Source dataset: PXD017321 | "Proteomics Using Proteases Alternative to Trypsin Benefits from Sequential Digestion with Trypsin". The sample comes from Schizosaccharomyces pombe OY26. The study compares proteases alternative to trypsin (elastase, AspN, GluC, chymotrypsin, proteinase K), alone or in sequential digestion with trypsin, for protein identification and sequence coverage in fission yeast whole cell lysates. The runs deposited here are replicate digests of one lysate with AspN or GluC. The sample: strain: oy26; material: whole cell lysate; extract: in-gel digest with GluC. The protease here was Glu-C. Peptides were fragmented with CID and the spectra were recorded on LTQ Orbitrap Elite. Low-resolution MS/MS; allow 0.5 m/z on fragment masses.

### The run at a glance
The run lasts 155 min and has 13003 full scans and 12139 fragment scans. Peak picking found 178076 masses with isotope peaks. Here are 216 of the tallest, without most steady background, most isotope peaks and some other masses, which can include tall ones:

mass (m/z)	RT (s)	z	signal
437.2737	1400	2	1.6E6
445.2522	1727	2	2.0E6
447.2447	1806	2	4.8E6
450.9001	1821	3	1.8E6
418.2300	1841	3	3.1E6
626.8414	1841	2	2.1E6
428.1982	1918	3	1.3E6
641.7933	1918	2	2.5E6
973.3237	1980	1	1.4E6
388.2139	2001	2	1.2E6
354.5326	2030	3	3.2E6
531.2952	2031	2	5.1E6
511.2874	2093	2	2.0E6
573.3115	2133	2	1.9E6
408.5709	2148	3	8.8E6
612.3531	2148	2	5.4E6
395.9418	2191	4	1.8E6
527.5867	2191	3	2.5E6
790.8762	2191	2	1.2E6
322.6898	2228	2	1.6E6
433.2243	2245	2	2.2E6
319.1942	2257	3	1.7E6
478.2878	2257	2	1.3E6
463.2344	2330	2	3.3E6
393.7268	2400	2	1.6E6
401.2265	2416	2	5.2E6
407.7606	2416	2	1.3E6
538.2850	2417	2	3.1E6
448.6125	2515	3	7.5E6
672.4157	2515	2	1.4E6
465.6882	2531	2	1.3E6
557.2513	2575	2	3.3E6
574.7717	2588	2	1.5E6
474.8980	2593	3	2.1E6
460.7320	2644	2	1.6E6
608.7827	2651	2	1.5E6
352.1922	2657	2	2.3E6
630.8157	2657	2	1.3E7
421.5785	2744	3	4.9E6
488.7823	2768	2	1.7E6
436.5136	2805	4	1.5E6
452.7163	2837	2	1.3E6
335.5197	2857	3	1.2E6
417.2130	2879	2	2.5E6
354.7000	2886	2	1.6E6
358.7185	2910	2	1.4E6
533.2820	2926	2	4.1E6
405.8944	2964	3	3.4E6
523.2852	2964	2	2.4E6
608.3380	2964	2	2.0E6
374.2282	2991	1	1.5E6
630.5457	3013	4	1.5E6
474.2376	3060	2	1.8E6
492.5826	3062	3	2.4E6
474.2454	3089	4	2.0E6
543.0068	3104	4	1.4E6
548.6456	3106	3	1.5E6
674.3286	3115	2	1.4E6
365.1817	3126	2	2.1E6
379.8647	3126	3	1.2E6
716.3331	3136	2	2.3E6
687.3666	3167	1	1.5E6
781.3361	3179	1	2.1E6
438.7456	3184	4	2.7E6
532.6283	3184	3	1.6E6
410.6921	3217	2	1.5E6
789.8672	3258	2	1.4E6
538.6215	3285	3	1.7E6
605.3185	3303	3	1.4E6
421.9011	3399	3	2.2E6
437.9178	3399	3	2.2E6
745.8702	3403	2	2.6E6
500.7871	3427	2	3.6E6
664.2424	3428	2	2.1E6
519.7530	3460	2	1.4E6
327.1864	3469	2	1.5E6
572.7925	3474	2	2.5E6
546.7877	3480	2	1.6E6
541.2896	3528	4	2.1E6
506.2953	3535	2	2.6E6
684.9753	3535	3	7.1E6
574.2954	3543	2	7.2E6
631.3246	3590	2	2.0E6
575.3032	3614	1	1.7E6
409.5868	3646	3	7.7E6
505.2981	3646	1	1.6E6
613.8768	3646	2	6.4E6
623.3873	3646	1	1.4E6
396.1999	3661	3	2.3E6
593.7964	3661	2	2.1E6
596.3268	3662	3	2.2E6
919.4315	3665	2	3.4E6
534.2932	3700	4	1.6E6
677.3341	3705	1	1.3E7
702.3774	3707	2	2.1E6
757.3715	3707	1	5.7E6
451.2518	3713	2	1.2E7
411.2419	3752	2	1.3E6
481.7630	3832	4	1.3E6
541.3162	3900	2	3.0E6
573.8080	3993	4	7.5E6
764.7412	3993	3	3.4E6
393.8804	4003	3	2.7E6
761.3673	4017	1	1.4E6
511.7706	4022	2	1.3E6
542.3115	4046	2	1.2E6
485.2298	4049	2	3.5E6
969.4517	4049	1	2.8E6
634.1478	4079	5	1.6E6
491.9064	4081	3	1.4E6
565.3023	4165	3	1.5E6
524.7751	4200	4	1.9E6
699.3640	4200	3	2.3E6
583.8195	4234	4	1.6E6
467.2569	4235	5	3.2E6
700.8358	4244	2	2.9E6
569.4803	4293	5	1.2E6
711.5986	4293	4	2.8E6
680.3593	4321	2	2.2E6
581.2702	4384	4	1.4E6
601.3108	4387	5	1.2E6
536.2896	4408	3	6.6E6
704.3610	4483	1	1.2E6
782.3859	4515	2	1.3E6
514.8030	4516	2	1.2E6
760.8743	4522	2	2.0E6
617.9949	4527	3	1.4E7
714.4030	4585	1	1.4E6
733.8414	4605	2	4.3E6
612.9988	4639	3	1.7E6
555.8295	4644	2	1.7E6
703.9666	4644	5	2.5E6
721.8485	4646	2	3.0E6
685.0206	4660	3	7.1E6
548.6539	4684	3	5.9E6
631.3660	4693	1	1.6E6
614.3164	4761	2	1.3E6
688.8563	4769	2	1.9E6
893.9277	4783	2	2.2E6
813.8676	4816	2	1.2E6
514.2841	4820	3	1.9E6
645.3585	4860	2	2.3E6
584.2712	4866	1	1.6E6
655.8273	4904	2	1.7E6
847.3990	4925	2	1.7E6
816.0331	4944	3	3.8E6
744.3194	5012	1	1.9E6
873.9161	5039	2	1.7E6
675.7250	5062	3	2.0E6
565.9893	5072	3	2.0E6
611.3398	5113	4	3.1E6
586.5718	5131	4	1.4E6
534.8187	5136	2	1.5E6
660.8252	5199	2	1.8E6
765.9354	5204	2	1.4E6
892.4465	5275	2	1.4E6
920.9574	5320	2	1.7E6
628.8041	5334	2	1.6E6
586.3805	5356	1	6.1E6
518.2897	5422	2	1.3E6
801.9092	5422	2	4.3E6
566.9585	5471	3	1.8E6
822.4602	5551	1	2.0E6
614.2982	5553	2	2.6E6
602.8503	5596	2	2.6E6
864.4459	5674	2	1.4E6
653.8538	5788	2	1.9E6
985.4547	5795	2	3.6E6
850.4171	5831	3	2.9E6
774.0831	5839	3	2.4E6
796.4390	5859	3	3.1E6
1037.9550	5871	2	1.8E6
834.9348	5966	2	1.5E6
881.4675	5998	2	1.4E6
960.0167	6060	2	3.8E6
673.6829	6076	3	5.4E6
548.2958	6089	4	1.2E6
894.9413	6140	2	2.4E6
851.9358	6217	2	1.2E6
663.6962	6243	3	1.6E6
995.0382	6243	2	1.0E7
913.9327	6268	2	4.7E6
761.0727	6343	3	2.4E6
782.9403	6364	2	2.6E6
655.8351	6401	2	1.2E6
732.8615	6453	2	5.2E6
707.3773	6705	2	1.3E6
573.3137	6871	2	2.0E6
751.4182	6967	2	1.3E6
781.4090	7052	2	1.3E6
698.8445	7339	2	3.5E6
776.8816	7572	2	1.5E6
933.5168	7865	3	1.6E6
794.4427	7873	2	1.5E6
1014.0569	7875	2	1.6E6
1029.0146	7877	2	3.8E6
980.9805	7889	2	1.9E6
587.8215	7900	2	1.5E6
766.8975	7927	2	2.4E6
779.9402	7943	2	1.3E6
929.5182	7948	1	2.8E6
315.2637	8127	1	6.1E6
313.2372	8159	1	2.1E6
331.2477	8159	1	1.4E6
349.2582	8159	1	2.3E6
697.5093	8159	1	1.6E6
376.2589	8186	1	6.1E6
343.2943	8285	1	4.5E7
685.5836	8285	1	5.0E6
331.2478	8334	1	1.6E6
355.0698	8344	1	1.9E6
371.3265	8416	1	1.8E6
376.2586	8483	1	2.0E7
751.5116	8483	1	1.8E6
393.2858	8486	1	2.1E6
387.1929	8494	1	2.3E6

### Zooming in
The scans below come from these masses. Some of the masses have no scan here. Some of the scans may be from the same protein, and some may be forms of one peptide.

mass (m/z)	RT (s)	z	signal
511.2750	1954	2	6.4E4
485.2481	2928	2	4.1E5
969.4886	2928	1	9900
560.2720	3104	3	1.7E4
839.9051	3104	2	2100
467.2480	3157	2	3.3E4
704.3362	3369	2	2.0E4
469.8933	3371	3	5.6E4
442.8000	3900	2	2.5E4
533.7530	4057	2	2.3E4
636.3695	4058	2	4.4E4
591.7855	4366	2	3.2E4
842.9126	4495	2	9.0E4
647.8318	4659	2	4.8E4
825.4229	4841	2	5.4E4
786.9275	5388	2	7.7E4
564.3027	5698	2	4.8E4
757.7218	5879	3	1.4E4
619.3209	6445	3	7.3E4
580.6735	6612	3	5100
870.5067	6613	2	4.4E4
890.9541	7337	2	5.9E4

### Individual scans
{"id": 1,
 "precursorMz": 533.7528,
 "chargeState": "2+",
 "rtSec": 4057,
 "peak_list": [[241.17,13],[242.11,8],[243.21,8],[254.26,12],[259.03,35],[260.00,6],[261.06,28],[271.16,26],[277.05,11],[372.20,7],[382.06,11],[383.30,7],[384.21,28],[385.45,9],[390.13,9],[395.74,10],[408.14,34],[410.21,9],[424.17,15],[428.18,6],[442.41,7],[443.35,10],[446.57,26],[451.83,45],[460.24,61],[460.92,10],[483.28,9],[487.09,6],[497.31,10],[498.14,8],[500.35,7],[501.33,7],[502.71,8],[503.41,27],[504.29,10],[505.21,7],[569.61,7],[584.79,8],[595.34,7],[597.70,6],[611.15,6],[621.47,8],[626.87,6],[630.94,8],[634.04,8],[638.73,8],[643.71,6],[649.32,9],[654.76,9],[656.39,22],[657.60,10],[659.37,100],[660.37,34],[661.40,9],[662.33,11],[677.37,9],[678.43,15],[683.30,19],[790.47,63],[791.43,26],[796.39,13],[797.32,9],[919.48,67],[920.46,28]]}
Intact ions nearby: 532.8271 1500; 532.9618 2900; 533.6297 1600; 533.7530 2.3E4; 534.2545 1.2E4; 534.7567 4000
What each peak is: [(271.16, "b2"), (277.05, "y2"), (384.21, "b3"), (390.13, "y3-18"), (408.14, "y3"), (460.24, "b7(2+)"), (659.37, "b5"), (660.37, "b5+i"), (683.30, "y5"), (790.47, "b6"), (791.43, "b6+i"), (796.39, "y6"), (919.48, "b7"), (920.46, "b7+i")]
First choice: NRIFQMEE
Chance of being right: 99%
From: Nucleoporin nsp1 (nsp1, Q10168)

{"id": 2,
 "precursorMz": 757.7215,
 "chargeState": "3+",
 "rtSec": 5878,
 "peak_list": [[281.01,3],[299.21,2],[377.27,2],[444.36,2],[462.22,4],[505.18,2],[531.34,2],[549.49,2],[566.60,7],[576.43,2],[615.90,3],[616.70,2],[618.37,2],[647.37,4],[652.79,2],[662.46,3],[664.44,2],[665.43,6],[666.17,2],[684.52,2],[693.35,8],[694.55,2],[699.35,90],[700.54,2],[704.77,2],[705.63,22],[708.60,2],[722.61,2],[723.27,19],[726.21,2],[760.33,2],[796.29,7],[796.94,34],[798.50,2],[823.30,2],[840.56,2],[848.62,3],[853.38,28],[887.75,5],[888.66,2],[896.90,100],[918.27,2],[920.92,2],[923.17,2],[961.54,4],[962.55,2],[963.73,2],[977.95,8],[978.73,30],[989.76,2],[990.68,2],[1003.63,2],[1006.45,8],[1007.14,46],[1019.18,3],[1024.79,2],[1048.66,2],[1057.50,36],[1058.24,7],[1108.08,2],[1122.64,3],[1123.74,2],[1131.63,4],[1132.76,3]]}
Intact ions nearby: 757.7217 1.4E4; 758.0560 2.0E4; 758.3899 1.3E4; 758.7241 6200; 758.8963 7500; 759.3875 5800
What each peak is: [(462.22, "b5-18"), (505.18, "y4"), (566.60, "y11(2+)"), (576.43, "y5"), (615.90, "y12(2+)"), (647.37, "y6"), (662.46, "b7-18"), (723.27, "y14(2+)"), (848.62, "b17(2+)"), (853.38, "y16(2+)"), (896.90, "y17(2+)"), (977.95, "y18(2+)"), (1003.63, "y9"), (1006.45, "y19(2+)"), (1057.50, "y20(2+)"), (1122.64, "b11-18"), (1123.74, "b11-18+i"), (1131.63, "y11"), (1132.76, "y11+i")]
First choice: SATGYSLFDVVGADQIAAKTKE
Chance of being right: 99%
From: Nucleolar protein 56 (nop56, O94514)

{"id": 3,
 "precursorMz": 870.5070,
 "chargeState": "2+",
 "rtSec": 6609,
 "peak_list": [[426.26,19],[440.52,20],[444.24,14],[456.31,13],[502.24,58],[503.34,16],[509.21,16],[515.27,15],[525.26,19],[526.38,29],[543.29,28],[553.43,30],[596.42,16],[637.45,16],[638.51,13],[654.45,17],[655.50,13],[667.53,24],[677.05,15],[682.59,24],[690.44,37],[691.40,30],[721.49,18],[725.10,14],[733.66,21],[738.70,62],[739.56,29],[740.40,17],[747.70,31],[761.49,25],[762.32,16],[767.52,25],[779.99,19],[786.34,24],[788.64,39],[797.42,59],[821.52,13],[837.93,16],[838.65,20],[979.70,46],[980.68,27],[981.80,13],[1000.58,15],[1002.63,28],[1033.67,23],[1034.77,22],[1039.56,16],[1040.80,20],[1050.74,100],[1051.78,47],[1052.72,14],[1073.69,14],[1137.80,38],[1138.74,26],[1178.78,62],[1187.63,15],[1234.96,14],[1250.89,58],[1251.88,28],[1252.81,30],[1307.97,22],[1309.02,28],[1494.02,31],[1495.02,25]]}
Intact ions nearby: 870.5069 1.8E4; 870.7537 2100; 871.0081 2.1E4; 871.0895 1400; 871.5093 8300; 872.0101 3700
What each peak is: [(440.52, "b4"), (553.43, "b5"), (667.53, "b6"), (690.44, "y6"), (721.49, "b7-17"), (738.70, "b7"), (739.56, "b7+i"), (747.70, "b14(2+)"), (761.49, "y7"), (762.32, "y7+i"), (838.65, "a8"), (979.70, "b9"), (980.68, "b9+i"), (1002.63, "y9"), (1033.67, "b10-17"), (1050.74, "b10"), (1051.78, "b10+i"), (1073.69, "y10"), (1137.80, "b11"), (1138.74, "b11+i"), (1187.63, "y11"), (1250.89, "b12"), (1251.88, "b12+i"), (1307.97, "b13"), (1494.02, "b14"), (1495.02, "b14+i")]
First choice: IVKVLNAQLASLGWVE
Chance of being right: 99%
From: Nucleoporin nsp1 (nsp1, Q10168)

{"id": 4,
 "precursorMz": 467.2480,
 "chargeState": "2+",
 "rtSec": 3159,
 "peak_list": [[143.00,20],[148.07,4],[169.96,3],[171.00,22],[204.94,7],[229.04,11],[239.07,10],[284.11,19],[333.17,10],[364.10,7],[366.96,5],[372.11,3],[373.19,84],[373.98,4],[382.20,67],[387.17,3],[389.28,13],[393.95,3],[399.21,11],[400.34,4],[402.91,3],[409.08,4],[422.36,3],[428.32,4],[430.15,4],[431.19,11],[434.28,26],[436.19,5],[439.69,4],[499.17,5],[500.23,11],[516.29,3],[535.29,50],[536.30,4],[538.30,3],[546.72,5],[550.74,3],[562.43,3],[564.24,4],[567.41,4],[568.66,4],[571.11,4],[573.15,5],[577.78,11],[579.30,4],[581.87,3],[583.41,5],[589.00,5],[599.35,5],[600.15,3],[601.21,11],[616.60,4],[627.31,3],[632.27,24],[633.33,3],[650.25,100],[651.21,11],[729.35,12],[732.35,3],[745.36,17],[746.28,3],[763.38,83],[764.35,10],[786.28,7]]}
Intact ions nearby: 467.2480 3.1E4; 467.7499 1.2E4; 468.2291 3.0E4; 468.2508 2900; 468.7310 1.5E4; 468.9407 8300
What each peak is: [(143.00, "a2"), (148.07, "y1"), (171.00, "b2"), (284.11, "b3"), (333.17, "y3"), (373.19, "y7-18(2+)"), (382.20, "y7(2+)"), (399.21, "b4"), (400.34, "b4+i"), (434.28, "y4"), (500.23, "b5"), (535.29, "y5"), (536.30, "y5+i"), (601.21, "b6"), (632.27, "y6-18"), (650.25, "y6"), (651.21, "y6+i"), (729.35, "b7"), (745.36, "y7-18"), (763.38, "y7"), (764.35, "y7+i")]
First choice: GIIDTTKGE
Chance of being right: 99%
From: Hsp90 co-chaperone Cdc37 (cdc37, O94740)

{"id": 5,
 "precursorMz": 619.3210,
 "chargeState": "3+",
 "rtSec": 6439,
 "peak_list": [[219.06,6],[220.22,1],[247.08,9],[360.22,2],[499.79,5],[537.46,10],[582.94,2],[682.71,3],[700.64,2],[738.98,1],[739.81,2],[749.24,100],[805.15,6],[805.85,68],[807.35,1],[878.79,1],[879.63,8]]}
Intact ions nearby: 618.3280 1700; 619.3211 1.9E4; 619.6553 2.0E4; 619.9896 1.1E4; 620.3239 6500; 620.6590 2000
What each peak is: nothing assigned
First choice: unidentified

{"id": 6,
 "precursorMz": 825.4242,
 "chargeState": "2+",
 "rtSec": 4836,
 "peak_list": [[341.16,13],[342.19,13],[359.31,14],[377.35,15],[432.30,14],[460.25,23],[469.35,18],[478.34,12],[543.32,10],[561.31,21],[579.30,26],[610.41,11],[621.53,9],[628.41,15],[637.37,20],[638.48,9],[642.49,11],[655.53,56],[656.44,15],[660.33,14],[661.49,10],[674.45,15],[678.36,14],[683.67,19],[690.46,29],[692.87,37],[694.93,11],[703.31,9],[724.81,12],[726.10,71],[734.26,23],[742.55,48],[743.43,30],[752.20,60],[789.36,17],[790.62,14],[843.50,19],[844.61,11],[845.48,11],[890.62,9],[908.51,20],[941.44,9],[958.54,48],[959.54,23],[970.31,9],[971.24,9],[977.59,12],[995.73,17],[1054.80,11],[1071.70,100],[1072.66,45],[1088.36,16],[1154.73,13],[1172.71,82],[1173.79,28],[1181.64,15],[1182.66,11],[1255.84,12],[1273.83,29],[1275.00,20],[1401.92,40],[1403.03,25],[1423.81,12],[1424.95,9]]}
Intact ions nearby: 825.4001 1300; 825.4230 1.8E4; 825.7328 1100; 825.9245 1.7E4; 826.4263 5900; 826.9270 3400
What each peak is: [(377.35, "y3"), (460.25, "y4-18"), (469.35, "b4"), (478.34, "y4"), (561.31, "y5-18"), (579.30, "y5"), (655.53, "b5"), (656.44, "b5+i"), (674.45, "y6-18"), (742.55, "b6"), (743.43, "b6+i"), (752.20, "b13(2+)"), (843.50, "b7"), (844.61, "b7+i"), (908.51, "y8"), (958.54, "b8"), (959.54, "b8+i"), (1071.70, "b9"), (1072.66, "b9+i"), (1154.73, "b10-18"), (1172.71, "b10"), (1173.79, "b10+i"), (1181.64, "y10"), (1182.66, "y10+i"), (1255.84, "b11-18"), (1273.83, "b11"), (1275.00, "b11+i"), (1401.92, "b12"), (1403.03, "b12+i"), (1423.81, "y12"), (1424.95, "y12+i")]
First choice: ILNKWSTDLTTQTE
Chance of being right: 99%
From: Nucleoporin nsp1 (nsp1, Q10168)

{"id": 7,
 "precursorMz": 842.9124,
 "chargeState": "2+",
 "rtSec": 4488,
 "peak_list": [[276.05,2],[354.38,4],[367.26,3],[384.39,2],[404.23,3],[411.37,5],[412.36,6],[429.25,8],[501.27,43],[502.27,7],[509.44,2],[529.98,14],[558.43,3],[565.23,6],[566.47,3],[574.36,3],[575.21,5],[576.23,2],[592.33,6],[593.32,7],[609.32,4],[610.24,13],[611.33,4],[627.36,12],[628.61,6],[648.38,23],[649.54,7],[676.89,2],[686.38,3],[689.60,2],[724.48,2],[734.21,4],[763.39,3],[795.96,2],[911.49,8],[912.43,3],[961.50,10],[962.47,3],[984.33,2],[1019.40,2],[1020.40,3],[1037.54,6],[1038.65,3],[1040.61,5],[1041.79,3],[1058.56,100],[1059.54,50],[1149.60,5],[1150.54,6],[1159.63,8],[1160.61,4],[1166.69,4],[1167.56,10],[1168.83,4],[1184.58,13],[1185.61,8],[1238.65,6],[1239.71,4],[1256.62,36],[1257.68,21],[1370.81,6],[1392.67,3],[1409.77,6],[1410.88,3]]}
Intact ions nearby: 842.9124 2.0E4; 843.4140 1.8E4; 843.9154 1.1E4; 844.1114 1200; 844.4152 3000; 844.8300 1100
What each peak is: [(276.05, "y2"), (404.23, "y4"), (412.36, "b4-17"), (429.25, "b4"), (501.27, "y5"), (502.27, "y5+i"), (529.98, "y10(2+)"), (609.32, "b6-18"), (610.24, "b6-17"), (611.33, "b6-17+i"), (627.36, "b6"), (648.38, "y6"), (649.54, "y6+i"), (724.48, "b7"), (763.39, "y7"), (961.50, "y9"), (962.47, "y9+i"), (1020.40, "b10-17"), (1037.54, "b10"), (1038.65, "b10+i"), (1040.61, "y10-18"), (1041.79, "y10-18+i"), (1058.56, "y10"), (1059.54, "y10+i"), (1159.63, "y11"), (1160.61, "y11+i"), (1166.69, "b11-18"), (1167.56, "b11-17"), (1184.58, "b11"), (1185.61, "b11+i"), (1238.65, "y12-18"), (1256.62, "y12"), (1257.68, "y12+i"), (1370.81, "y13"), (1392.67, "b14-17"), (1409.77, "b14"), (1410.88, "b14+i")]
First choice: SLNNPTPPTDFPGAKE
Chance of being right: 99%
From: Hsp90 co-chaperone Cdc37 (cdc37, O94740)

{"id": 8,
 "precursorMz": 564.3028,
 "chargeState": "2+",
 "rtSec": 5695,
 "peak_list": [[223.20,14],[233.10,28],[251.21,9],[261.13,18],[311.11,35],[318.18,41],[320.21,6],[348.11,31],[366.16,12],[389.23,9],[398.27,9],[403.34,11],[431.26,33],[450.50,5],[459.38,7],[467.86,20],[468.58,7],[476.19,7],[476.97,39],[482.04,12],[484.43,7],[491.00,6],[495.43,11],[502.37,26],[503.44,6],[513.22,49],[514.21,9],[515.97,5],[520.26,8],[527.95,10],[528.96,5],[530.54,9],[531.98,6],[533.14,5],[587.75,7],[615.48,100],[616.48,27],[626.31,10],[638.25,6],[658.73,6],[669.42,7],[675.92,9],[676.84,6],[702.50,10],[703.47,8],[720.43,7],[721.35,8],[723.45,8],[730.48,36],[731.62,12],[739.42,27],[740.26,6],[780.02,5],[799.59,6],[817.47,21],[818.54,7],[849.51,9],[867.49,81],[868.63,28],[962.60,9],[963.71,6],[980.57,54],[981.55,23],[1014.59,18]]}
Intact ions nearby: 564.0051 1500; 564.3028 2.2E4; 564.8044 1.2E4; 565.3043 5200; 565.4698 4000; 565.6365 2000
What each peak is: [(233.10, "a2"), (261.13, "b2"), (311.11, "y2"), (389.23, "b3"), (398.27, "y3"), (484.43, "b4-18"), (502.37, "b4"), (503.44, "b4+i"), (513.22, "y4"), (514.21, "y4+i"), (615.48, "b5"), (616.48, "b5+i"), (626.31, "y5"), (702.50, "a6"), (721.35, "y6-18"), (730.48, "b6"), (731.62, "b6+i"), (739.42, "y6"), (740.26, "y6+i"), (799.59, "b7-18"), (817.47, "b7"), (818.54, "b7+i"), (849.51, "y7-18"), (867.49, "y7"), (868.63, "y7+i"), (962.60, "b8-18"), (963.71, "b8-18+i"), (980.57, "b8"), (981.55, "b8+i"), (1014.59, "y8")]
First choice: LFKLLDSYE
Chance of being right: 99%
From: Nucleoporin nsp1 (nsp1, Q10168)

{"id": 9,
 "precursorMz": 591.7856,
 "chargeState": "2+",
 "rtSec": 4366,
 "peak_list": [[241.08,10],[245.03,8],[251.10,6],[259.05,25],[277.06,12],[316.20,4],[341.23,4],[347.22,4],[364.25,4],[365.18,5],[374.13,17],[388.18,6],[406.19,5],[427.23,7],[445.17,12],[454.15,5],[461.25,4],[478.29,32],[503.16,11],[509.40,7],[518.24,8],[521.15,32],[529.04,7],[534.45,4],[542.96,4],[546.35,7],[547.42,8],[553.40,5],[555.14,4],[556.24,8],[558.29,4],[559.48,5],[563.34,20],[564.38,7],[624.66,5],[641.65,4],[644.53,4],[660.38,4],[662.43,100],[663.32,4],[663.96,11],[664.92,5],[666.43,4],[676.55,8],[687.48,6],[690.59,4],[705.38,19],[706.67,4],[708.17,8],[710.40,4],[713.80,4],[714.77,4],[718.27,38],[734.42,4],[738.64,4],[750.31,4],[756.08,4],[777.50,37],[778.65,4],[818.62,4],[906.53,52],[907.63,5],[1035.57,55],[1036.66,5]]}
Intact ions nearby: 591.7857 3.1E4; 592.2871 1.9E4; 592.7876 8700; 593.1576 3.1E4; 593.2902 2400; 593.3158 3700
What each peak is: [(251.10, "b2"), (259.05, "y2-18"), (277.06, "y2"), (347.22, "b3-18"), (365.18, "b3"), (388.18, "y3-18"), (406.19, "y3"), (461.25, "b4-17"), (478.29, "b4"), (503.16, "y4-18"), (518.24, "b9(2+)"), (521.15, "y4"), (563.34, "a5"), (662.43, "b6"), (663.32, "b6+i"), (705.38, "y6"), (777.50, "b7"), (778.65, "b7+i"), (906.53, "b8"), (907.63, "b8+i"), (1035.57, "b9"), (1036.66, "b9+i")]
First choice: HLNILADEEE
Chance of being right: 99%
From: Hsp90 co-chaperone Cdc37 (cdc37, O94740)

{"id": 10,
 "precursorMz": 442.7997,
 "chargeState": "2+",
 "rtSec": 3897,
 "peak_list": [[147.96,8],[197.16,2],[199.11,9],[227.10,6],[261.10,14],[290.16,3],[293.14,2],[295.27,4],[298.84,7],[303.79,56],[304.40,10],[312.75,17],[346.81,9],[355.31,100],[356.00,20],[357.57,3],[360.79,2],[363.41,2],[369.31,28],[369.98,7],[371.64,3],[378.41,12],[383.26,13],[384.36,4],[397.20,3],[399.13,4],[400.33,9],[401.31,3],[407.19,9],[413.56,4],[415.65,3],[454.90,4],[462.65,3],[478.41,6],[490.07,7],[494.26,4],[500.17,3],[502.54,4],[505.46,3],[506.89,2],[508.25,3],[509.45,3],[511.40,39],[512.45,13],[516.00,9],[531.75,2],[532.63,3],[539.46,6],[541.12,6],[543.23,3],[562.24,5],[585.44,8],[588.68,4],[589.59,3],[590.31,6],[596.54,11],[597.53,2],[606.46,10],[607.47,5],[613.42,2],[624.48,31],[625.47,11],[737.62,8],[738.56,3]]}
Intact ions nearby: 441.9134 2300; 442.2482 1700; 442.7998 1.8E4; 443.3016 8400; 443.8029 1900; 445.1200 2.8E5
What each peak is: [(261.10, "y2"), (312.75, "b5(2+)"), (355.31, "a3"), (369.31, "b6(2+)"), (383.26, "b3"), (384.36, "b3+i"), (494.26, "b4-17"), (511.40, "b4"), (512.45, "b4+i"), (606.46, "b5-18"), (624.48, "b5"), (625.47, "b5+i"), (737.62, "b6"), (738.56, "b6+i")]
First choice: RLLKLLE
Chance of being right: 95%
From: Hsp90 co-chaperone Cdc37 (cdc37, O94740) (or a close relative)

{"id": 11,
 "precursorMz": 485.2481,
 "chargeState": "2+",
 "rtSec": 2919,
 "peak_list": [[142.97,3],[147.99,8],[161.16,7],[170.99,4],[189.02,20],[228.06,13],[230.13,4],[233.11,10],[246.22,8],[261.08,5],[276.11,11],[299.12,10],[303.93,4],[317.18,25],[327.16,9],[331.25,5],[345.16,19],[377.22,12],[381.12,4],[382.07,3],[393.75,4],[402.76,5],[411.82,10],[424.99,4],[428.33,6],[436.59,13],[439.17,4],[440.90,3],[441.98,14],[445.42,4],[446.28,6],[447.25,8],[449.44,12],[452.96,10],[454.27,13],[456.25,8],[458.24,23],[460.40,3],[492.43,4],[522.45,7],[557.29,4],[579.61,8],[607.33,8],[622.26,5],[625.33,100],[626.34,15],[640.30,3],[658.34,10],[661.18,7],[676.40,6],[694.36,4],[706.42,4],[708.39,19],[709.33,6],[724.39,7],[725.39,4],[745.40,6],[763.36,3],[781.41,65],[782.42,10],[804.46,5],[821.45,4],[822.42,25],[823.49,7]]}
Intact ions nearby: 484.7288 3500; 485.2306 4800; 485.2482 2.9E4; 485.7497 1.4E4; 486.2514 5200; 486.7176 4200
What each peak is: [(147.99, "y1"), (161.16, "a2"), (170.99, "b2-18"), (189.02, "b2"), (228.06, "b3-18"), (246.22, "b3"), (276.11, "y2"), (317.18, "a4"), (327.16, "b4-18"), (345.16, "b4"), (377.22, "y3"), (411.82, "b8(2+)"), (441.98, "y8(2+)"), (607.33, "y5-18"), (625.33, "y5"), (626.34, "y5+i"), (676.40, "b7-18"), (694.36, "b7"), (706.42, "y6-18"), (724.39, "y6"), (725.39, "y6+i"), (763.36, "y7-18"), (781.41, "y7"), (782.42, "y7+i"), (804.46, "b8-18"), (822.42, "b8"), (823.49, "b8+i")]
First choice: STGVFTTKE
Chance of being right: 99%
From: Glyceraldehyde-3-phosphate dehydrogenase 2 (gpd3, O43026)

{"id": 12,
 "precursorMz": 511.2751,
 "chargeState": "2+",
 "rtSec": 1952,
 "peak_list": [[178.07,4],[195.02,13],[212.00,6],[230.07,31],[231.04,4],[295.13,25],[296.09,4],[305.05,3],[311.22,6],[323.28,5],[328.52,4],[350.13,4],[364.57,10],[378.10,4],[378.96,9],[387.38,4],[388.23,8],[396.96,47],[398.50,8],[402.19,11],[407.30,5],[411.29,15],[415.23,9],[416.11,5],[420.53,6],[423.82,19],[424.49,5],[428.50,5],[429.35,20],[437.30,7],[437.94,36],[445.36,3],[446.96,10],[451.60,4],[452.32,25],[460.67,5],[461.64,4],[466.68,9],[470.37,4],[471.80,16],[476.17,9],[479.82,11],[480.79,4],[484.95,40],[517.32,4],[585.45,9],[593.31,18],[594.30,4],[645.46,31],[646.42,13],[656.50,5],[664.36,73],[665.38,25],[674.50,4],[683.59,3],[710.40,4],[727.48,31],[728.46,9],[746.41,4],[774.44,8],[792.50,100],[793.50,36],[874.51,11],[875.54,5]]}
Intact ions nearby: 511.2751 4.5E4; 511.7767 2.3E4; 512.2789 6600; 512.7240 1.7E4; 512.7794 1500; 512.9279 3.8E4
What each peak is: [(230.07, "b2"), (295.13, "y2"), (396.96, "y7(2+)"), (411.29, "b4-18"), (429.35, "b4"), (437.30, "y4"), (437.94, "b8(2+)"), (585.45, "b5"), (593.31, "y5"), (594.30, "y5+i"), (656.50, "b6"), (664.36, "y6"), (665.38, "y6+i"), (710.40, "b7-17"), (727.48, "b7"), (728.46, "b7+i"), (774.44, "y7-18"), (792.50, "y7"), (793.50, "y7+i"), (874.51, "b8"), (875.54, "b8+i")]
First choice: TQKARAAFE
Chance of being right: 99%
From: Hsp90 co-chaperone Cdc37 (cdc37, O94740)

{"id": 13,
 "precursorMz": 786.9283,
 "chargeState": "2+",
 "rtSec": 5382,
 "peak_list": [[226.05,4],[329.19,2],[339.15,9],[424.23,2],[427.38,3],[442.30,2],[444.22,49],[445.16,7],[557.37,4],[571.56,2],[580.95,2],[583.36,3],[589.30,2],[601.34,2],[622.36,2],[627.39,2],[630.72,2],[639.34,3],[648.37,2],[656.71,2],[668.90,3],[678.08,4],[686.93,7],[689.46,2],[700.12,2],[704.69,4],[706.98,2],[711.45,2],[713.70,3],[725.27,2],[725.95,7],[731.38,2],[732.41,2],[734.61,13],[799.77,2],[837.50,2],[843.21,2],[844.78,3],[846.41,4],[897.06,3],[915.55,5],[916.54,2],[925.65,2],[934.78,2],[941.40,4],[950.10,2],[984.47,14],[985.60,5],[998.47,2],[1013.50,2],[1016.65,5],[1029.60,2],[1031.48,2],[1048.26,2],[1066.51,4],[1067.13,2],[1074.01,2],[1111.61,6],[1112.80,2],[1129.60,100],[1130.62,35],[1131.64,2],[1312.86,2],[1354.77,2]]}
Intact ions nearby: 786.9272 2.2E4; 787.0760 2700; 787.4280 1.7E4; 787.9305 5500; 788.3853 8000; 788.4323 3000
What each peak is: [(427.38, "y4-17"), (444.22, "y4"), (445.16, "y4+i"), (557.37, "y5"), (583.36, "b6-18"), (601.34, "b6"), (711.45, "b7-18"), (734.61, "b14(2+)"), (915.55, "b9"), (916.54, "b9+i"), (1016.65, "b10"), (1111.61, "b11-18"), (1112.80, "b11-18+i"), (1129.60, "b11"), (1130.62, "b11+i")]
First choice: GIIDTTKGETIPQLS
Chance of being right: 99%
From: Hsp90 co-chaperone Cdc37 (cdc37, O94740)

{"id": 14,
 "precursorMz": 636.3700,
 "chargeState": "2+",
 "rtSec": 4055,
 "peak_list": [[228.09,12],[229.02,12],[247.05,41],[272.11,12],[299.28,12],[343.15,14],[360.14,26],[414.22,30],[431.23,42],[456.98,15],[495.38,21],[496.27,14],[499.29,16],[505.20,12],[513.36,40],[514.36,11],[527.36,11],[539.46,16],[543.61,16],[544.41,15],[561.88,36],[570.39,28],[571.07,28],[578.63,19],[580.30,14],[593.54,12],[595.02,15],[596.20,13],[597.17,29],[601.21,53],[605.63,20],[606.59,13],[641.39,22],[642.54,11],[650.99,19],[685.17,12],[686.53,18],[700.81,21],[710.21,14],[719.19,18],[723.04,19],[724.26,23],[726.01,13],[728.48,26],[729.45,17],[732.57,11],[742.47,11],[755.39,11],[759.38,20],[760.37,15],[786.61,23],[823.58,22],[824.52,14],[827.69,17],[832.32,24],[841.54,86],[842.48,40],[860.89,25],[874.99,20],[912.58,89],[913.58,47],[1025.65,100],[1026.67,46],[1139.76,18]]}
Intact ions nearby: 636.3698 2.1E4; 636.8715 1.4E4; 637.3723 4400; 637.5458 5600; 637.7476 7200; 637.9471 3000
What each peak is: [(247.05, "y2"), (343.15, "y3-17"), (360.14, "y3"), (414.22, "b4 or y4-17"), (431.23, "y4"), (495.38, "b5-18"), (513.36, "b5"), (514.36, "b5+i"), (641.39, "b6"), (642.54, "b6+i"), (728.48, "b7"), (759.38, "y7"), (823.58, "b8-18"), (841.54, "b8"), (842.48, "b8+i"), (912.58, "b9"), (913.58, "b9+i"), (1025.65, "b10"), (1026.67, "b10+i"), (1139.76, "b11")]
First choice: LAKTVQSLALNN
Chance of being right: 99%
From: N-terminal acetyltransferase A complex catalytic subunit ard1 (ard1, Q9UTI3)

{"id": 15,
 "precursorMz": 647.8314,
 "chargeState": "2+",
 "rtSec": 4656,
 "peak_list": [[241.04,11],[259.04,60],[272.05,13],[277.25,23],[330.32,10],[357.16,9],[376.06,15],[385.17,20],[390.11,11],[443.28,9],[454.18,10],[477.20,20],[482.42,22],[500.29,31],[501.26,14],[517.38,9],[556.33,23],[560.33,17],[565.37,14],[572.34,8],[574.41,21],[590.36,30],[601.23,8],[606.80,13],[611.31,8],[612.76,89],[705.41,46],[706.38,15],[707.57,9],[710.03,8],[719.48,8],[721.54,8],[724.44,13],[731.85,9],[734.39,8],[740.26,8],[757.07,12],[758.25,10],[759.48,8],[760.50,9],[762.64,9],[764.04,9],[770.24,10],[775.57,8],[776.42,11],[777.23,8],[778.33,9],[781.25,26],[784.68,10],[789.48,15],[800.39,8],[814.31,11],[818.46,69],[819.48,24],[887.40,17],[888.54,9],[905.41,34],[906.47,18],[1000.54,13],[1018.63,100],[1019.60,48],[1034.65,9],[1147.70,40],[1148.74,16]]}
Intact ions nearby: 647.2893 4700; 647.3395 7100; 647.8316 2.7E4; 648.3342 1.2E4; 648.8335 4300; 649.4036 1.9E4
What each peak is: [(277.25, "y2"), (390.11, "y3"), (477.20, "y4"), (500.29, "b5-17"), (501.26, "b5-17+i"), (517.38, "b5"), (556.33, "b6-18"), (572.34, "y5-18"), (574.41, "b6"), (590.36, "y5"), (705.41, "b7"), (706.38, "b7+i"), (721.54, "y6"), (778.33, "y7"), (800.39, "b8-18"), (818.46, "b8"), (819.48, "b8+i"), (905.41, "b9"), (906.47, "b9+i"), (1000.54, "b10-18"), (1018.63, "b10"), (1019.60, "b10+i"), (1147.70, "b11"), (1148.74, "b11+i")]
First choice: KLSSTGMLSIEE
Chance of being right: 99%
From: Hsp90 co-chaperone Cdc37 (cdc37, O94740)

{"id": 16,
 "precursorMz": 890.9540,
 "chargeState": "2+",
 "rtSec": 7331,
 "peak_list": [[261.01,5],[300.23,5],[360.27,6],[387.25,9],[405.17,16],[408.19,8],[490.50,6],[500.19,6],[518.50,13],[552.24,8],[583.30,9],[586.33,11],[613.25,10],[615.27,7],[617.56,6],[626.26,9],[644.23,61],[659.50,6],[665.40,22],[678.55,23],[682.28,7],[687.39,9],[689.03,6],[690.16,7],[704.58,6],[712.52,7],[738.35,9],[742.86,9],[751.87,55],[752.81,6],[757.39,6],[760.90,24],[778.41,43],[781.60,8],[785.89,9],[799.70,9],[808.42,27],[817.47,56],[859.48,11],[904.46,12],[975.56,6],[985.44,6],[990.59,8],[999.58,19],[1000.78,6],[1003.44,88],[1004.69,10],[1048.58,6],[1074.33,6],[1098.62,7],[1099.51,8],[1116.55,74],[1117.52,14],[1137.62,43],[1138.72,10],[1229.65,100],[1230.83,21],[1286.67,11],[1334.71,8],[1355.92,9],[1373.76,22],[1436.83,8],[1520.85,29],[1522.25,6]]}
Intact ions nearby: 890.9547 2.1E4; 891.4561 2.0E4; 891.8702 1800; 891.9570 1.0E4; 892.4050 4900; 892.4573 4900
What each peak is: [(261.01, "y2"), (408.19, "y3"), (552.24, "y5"), (626.26, "b6-18"), (644.23, "b6"), (665.40, "y6"), (687.39, "b13(2+)"), (751.87, "b14-18(2+)"), (760.90, "b14(2+)"), (778.41, "y7"), (817.47, "b15(2+)"), (859.48, "y8-18"), (904.46, "b8"), (975.56, "a9"), (985.44, "b9-18"), (1003.44, "b9"), (1098.62, "b10-18"), (1099.51, "b10-17"), (1116.55, "b10"), (1117.52, "b10+i"), (1137.62, "y10"), (1138.72, "y10+i"), (1229.65, "b11"), (1230.83, "b11+i"), (1286.67, "b12"), (1373.76, "b13"), (1436.83, "y13"), (1520.85, "b14")]
First choice: KESPSDPYVLLGSFLE
Chance of being right: 99%
From: Hsp90 co-chaperone Cdc37 (cdc37, O94740)

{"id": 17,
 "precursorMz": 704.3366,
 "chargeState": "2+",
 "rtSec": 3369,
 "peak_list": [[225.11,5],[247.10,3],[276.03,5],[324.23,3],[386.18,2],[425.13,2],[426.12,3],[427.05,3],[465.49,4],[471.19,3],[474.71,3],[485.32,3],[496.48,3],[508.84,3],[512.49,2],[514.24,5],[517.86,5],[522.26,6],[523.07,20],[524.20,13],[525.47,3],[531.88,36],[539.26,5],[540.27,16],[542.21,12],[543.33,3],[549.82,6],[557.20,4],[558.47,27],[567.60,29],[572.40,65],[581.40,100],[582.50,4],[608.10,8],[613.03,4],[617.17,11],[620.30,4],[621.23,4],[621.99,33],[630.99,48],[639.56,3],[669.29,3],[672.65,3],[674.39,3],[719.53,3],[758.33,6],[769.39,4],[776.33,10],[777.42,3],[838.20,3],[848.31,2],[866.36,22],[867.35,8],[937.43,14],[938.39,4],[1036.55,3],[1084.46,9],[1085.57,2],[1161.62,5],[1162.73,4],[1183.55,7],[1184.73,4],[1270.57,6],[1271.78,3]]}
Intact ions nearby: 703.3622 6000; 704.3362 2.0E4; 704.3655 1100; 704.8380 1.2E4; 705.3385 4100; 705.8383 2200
What each peak is: [(225.11, "b2"), (247.10, "y2"), (324.23, "b3"), (471.19, "b4"), (514.24, "a5"), (531.88, "b10(2+)"), (542.21, "b5"), (543.33, "b5+i"), (557.20, "y5-18"), (572.40, "b11-18(2+)"), (581.40, "b11(2+)"), (621.23, "b6-18"), (621.99, "b12-18(2+)"), (630.99, "b12(2+)"), (758.33, "b7-18"), (769.39, "y7"), (776.33, "b7"), (777.42, "b7+i"), (848.31, "y8-18"), (866.36, "y8"), (867.35, "y8+i"), (937.43, "y9"), (938.39, "y9+i"), (1084.46, "y10"), (1085.57, "y10+i"), (1161.62, "b11"), (1162.73, "b11+i"), (1183.55, "y11"), (1184.73, "y11+i"), (1270.57, "y12")]
First choice: HSVFAPHGDNVVE
Chance of being right: 99%
From: Probable lysophospholipase 3 (plb3, O13857)

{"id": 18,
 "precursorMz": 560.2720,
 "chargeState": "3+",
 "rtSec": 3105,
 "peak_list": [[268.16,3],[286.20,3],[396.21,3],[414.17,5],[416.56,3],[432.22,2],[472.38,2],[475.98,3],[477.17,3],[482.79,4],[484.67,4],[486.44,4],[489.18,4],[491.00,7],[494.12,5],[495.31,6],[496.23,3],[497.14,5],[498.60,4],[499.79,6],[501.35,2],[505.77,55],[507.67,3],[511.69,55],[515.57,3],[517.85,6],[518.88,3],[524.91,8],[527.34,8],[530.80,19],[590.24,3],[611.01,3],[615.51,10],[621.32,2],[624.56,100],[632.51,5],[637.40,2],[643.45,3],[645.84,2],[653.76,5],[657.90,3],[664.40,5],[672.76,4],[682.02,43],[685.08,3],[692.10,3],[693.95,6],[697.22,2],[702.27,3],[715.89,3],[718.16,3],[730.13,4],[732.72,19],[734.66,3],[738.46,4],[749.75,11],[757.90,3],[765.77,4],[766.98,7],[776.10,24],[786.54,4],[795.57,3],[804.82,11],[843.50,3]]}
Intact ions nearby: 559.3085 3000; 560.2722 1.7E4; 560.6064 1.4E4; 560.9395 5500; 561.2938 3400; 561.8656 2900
What each peak is: [(432.22, "b5"), (511.69, "y9(2+) or b15(3+)"), (530.80, "y15-18(3+)"), (615.51, "y11-18(2+)"), (624.56, "y11(2+)"), (664.40, "y6"), (682.02, "y12(2+)"), (732.72, "y13(2+)"), (776.10, "y14(2+)"), (804.82, "y15(2+)")]
First choice: AGSTDPETQKARAAFE
Chance of being right: 95%
From: Hsp90 co-chaperone Cdc37 (cdc37, O94740)

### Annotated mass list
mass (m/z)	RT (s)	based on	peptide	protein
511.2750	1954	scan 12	TQKARAAFE	cdc37
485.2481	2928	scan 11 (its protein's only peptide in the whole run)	STGVFTTKE	gpd3 (rests on one peptide)
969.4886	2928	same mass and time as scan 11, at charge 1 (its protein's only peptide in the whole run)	STGVFTTKE	gpd3 (rests on one peptide)
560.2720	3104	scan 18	AGSTDPETQKARAAFE	cdc37
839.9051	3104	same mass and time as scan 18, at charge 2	AGSTDPETQKARAAFE	cdc37
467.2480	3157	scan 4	GIIDTTKGE	cdc37
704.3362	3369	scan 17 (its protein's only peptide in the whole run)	HSVFAPHGDNVVE	plb3 (rests on one peptide)
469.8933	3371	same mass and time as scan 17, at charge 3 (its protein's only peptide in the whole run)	HSVFAPHGDNVVE	plb3 (rests on one peptide)
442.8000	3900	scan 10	RLLKLLE	cdc37 (or a close relative)
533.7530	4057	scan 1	NRIFQMEE	nsp1
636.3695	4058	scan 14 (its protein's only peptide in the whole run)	LAKTVQSLALNN	ard1 (rests on one peptide)
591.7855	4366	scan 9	HLNILADEEE	cdc37
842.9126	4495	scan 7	SLNNPTPPTDFPGAKE	cdc37
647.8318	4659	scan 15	KLSSTGMLSIEE	cdc37
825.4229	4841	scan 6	ILNKWSTDLTTQTE	nsp1
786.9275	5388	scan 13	GIIDTTKGETIPQLS	cdc37
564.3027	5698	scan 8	LFKLLDSYE	nsp1
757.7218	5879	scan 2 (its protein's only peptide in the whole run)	SATGYSLFDVVGADQIAAKTKE	nop56 (rests on one peptide)
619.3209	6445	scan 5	unassigned	-
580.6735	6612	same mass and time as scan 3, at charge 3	IVKVLNAQLASLGWVE	nsp1
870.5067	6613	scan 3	IVKVLNAQLASLGWVE	nsp1
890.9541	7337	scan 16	KESPSDPYVLLGSFLE	cdc37

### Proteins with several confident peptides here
- Scans 1, 3, 6 and 8: 4 peptides of Nucleoporin nsp1 (nsp1, Q10168). These scans cover residues 427-440, 494-502 and 561-584 of its 598 residues.
- Scans 4, 7, 9, 10, 12, 13, 15, 16 and 18: 9 peptides of Hsp90 co-chaperone Cdc37 (cdc37, O94740). These scans cover residues 75-90, 146-152, 206-221, 271-280, 389-404 and 440-466 of its 466 residues. 1 of the peptides could also come from a close relative.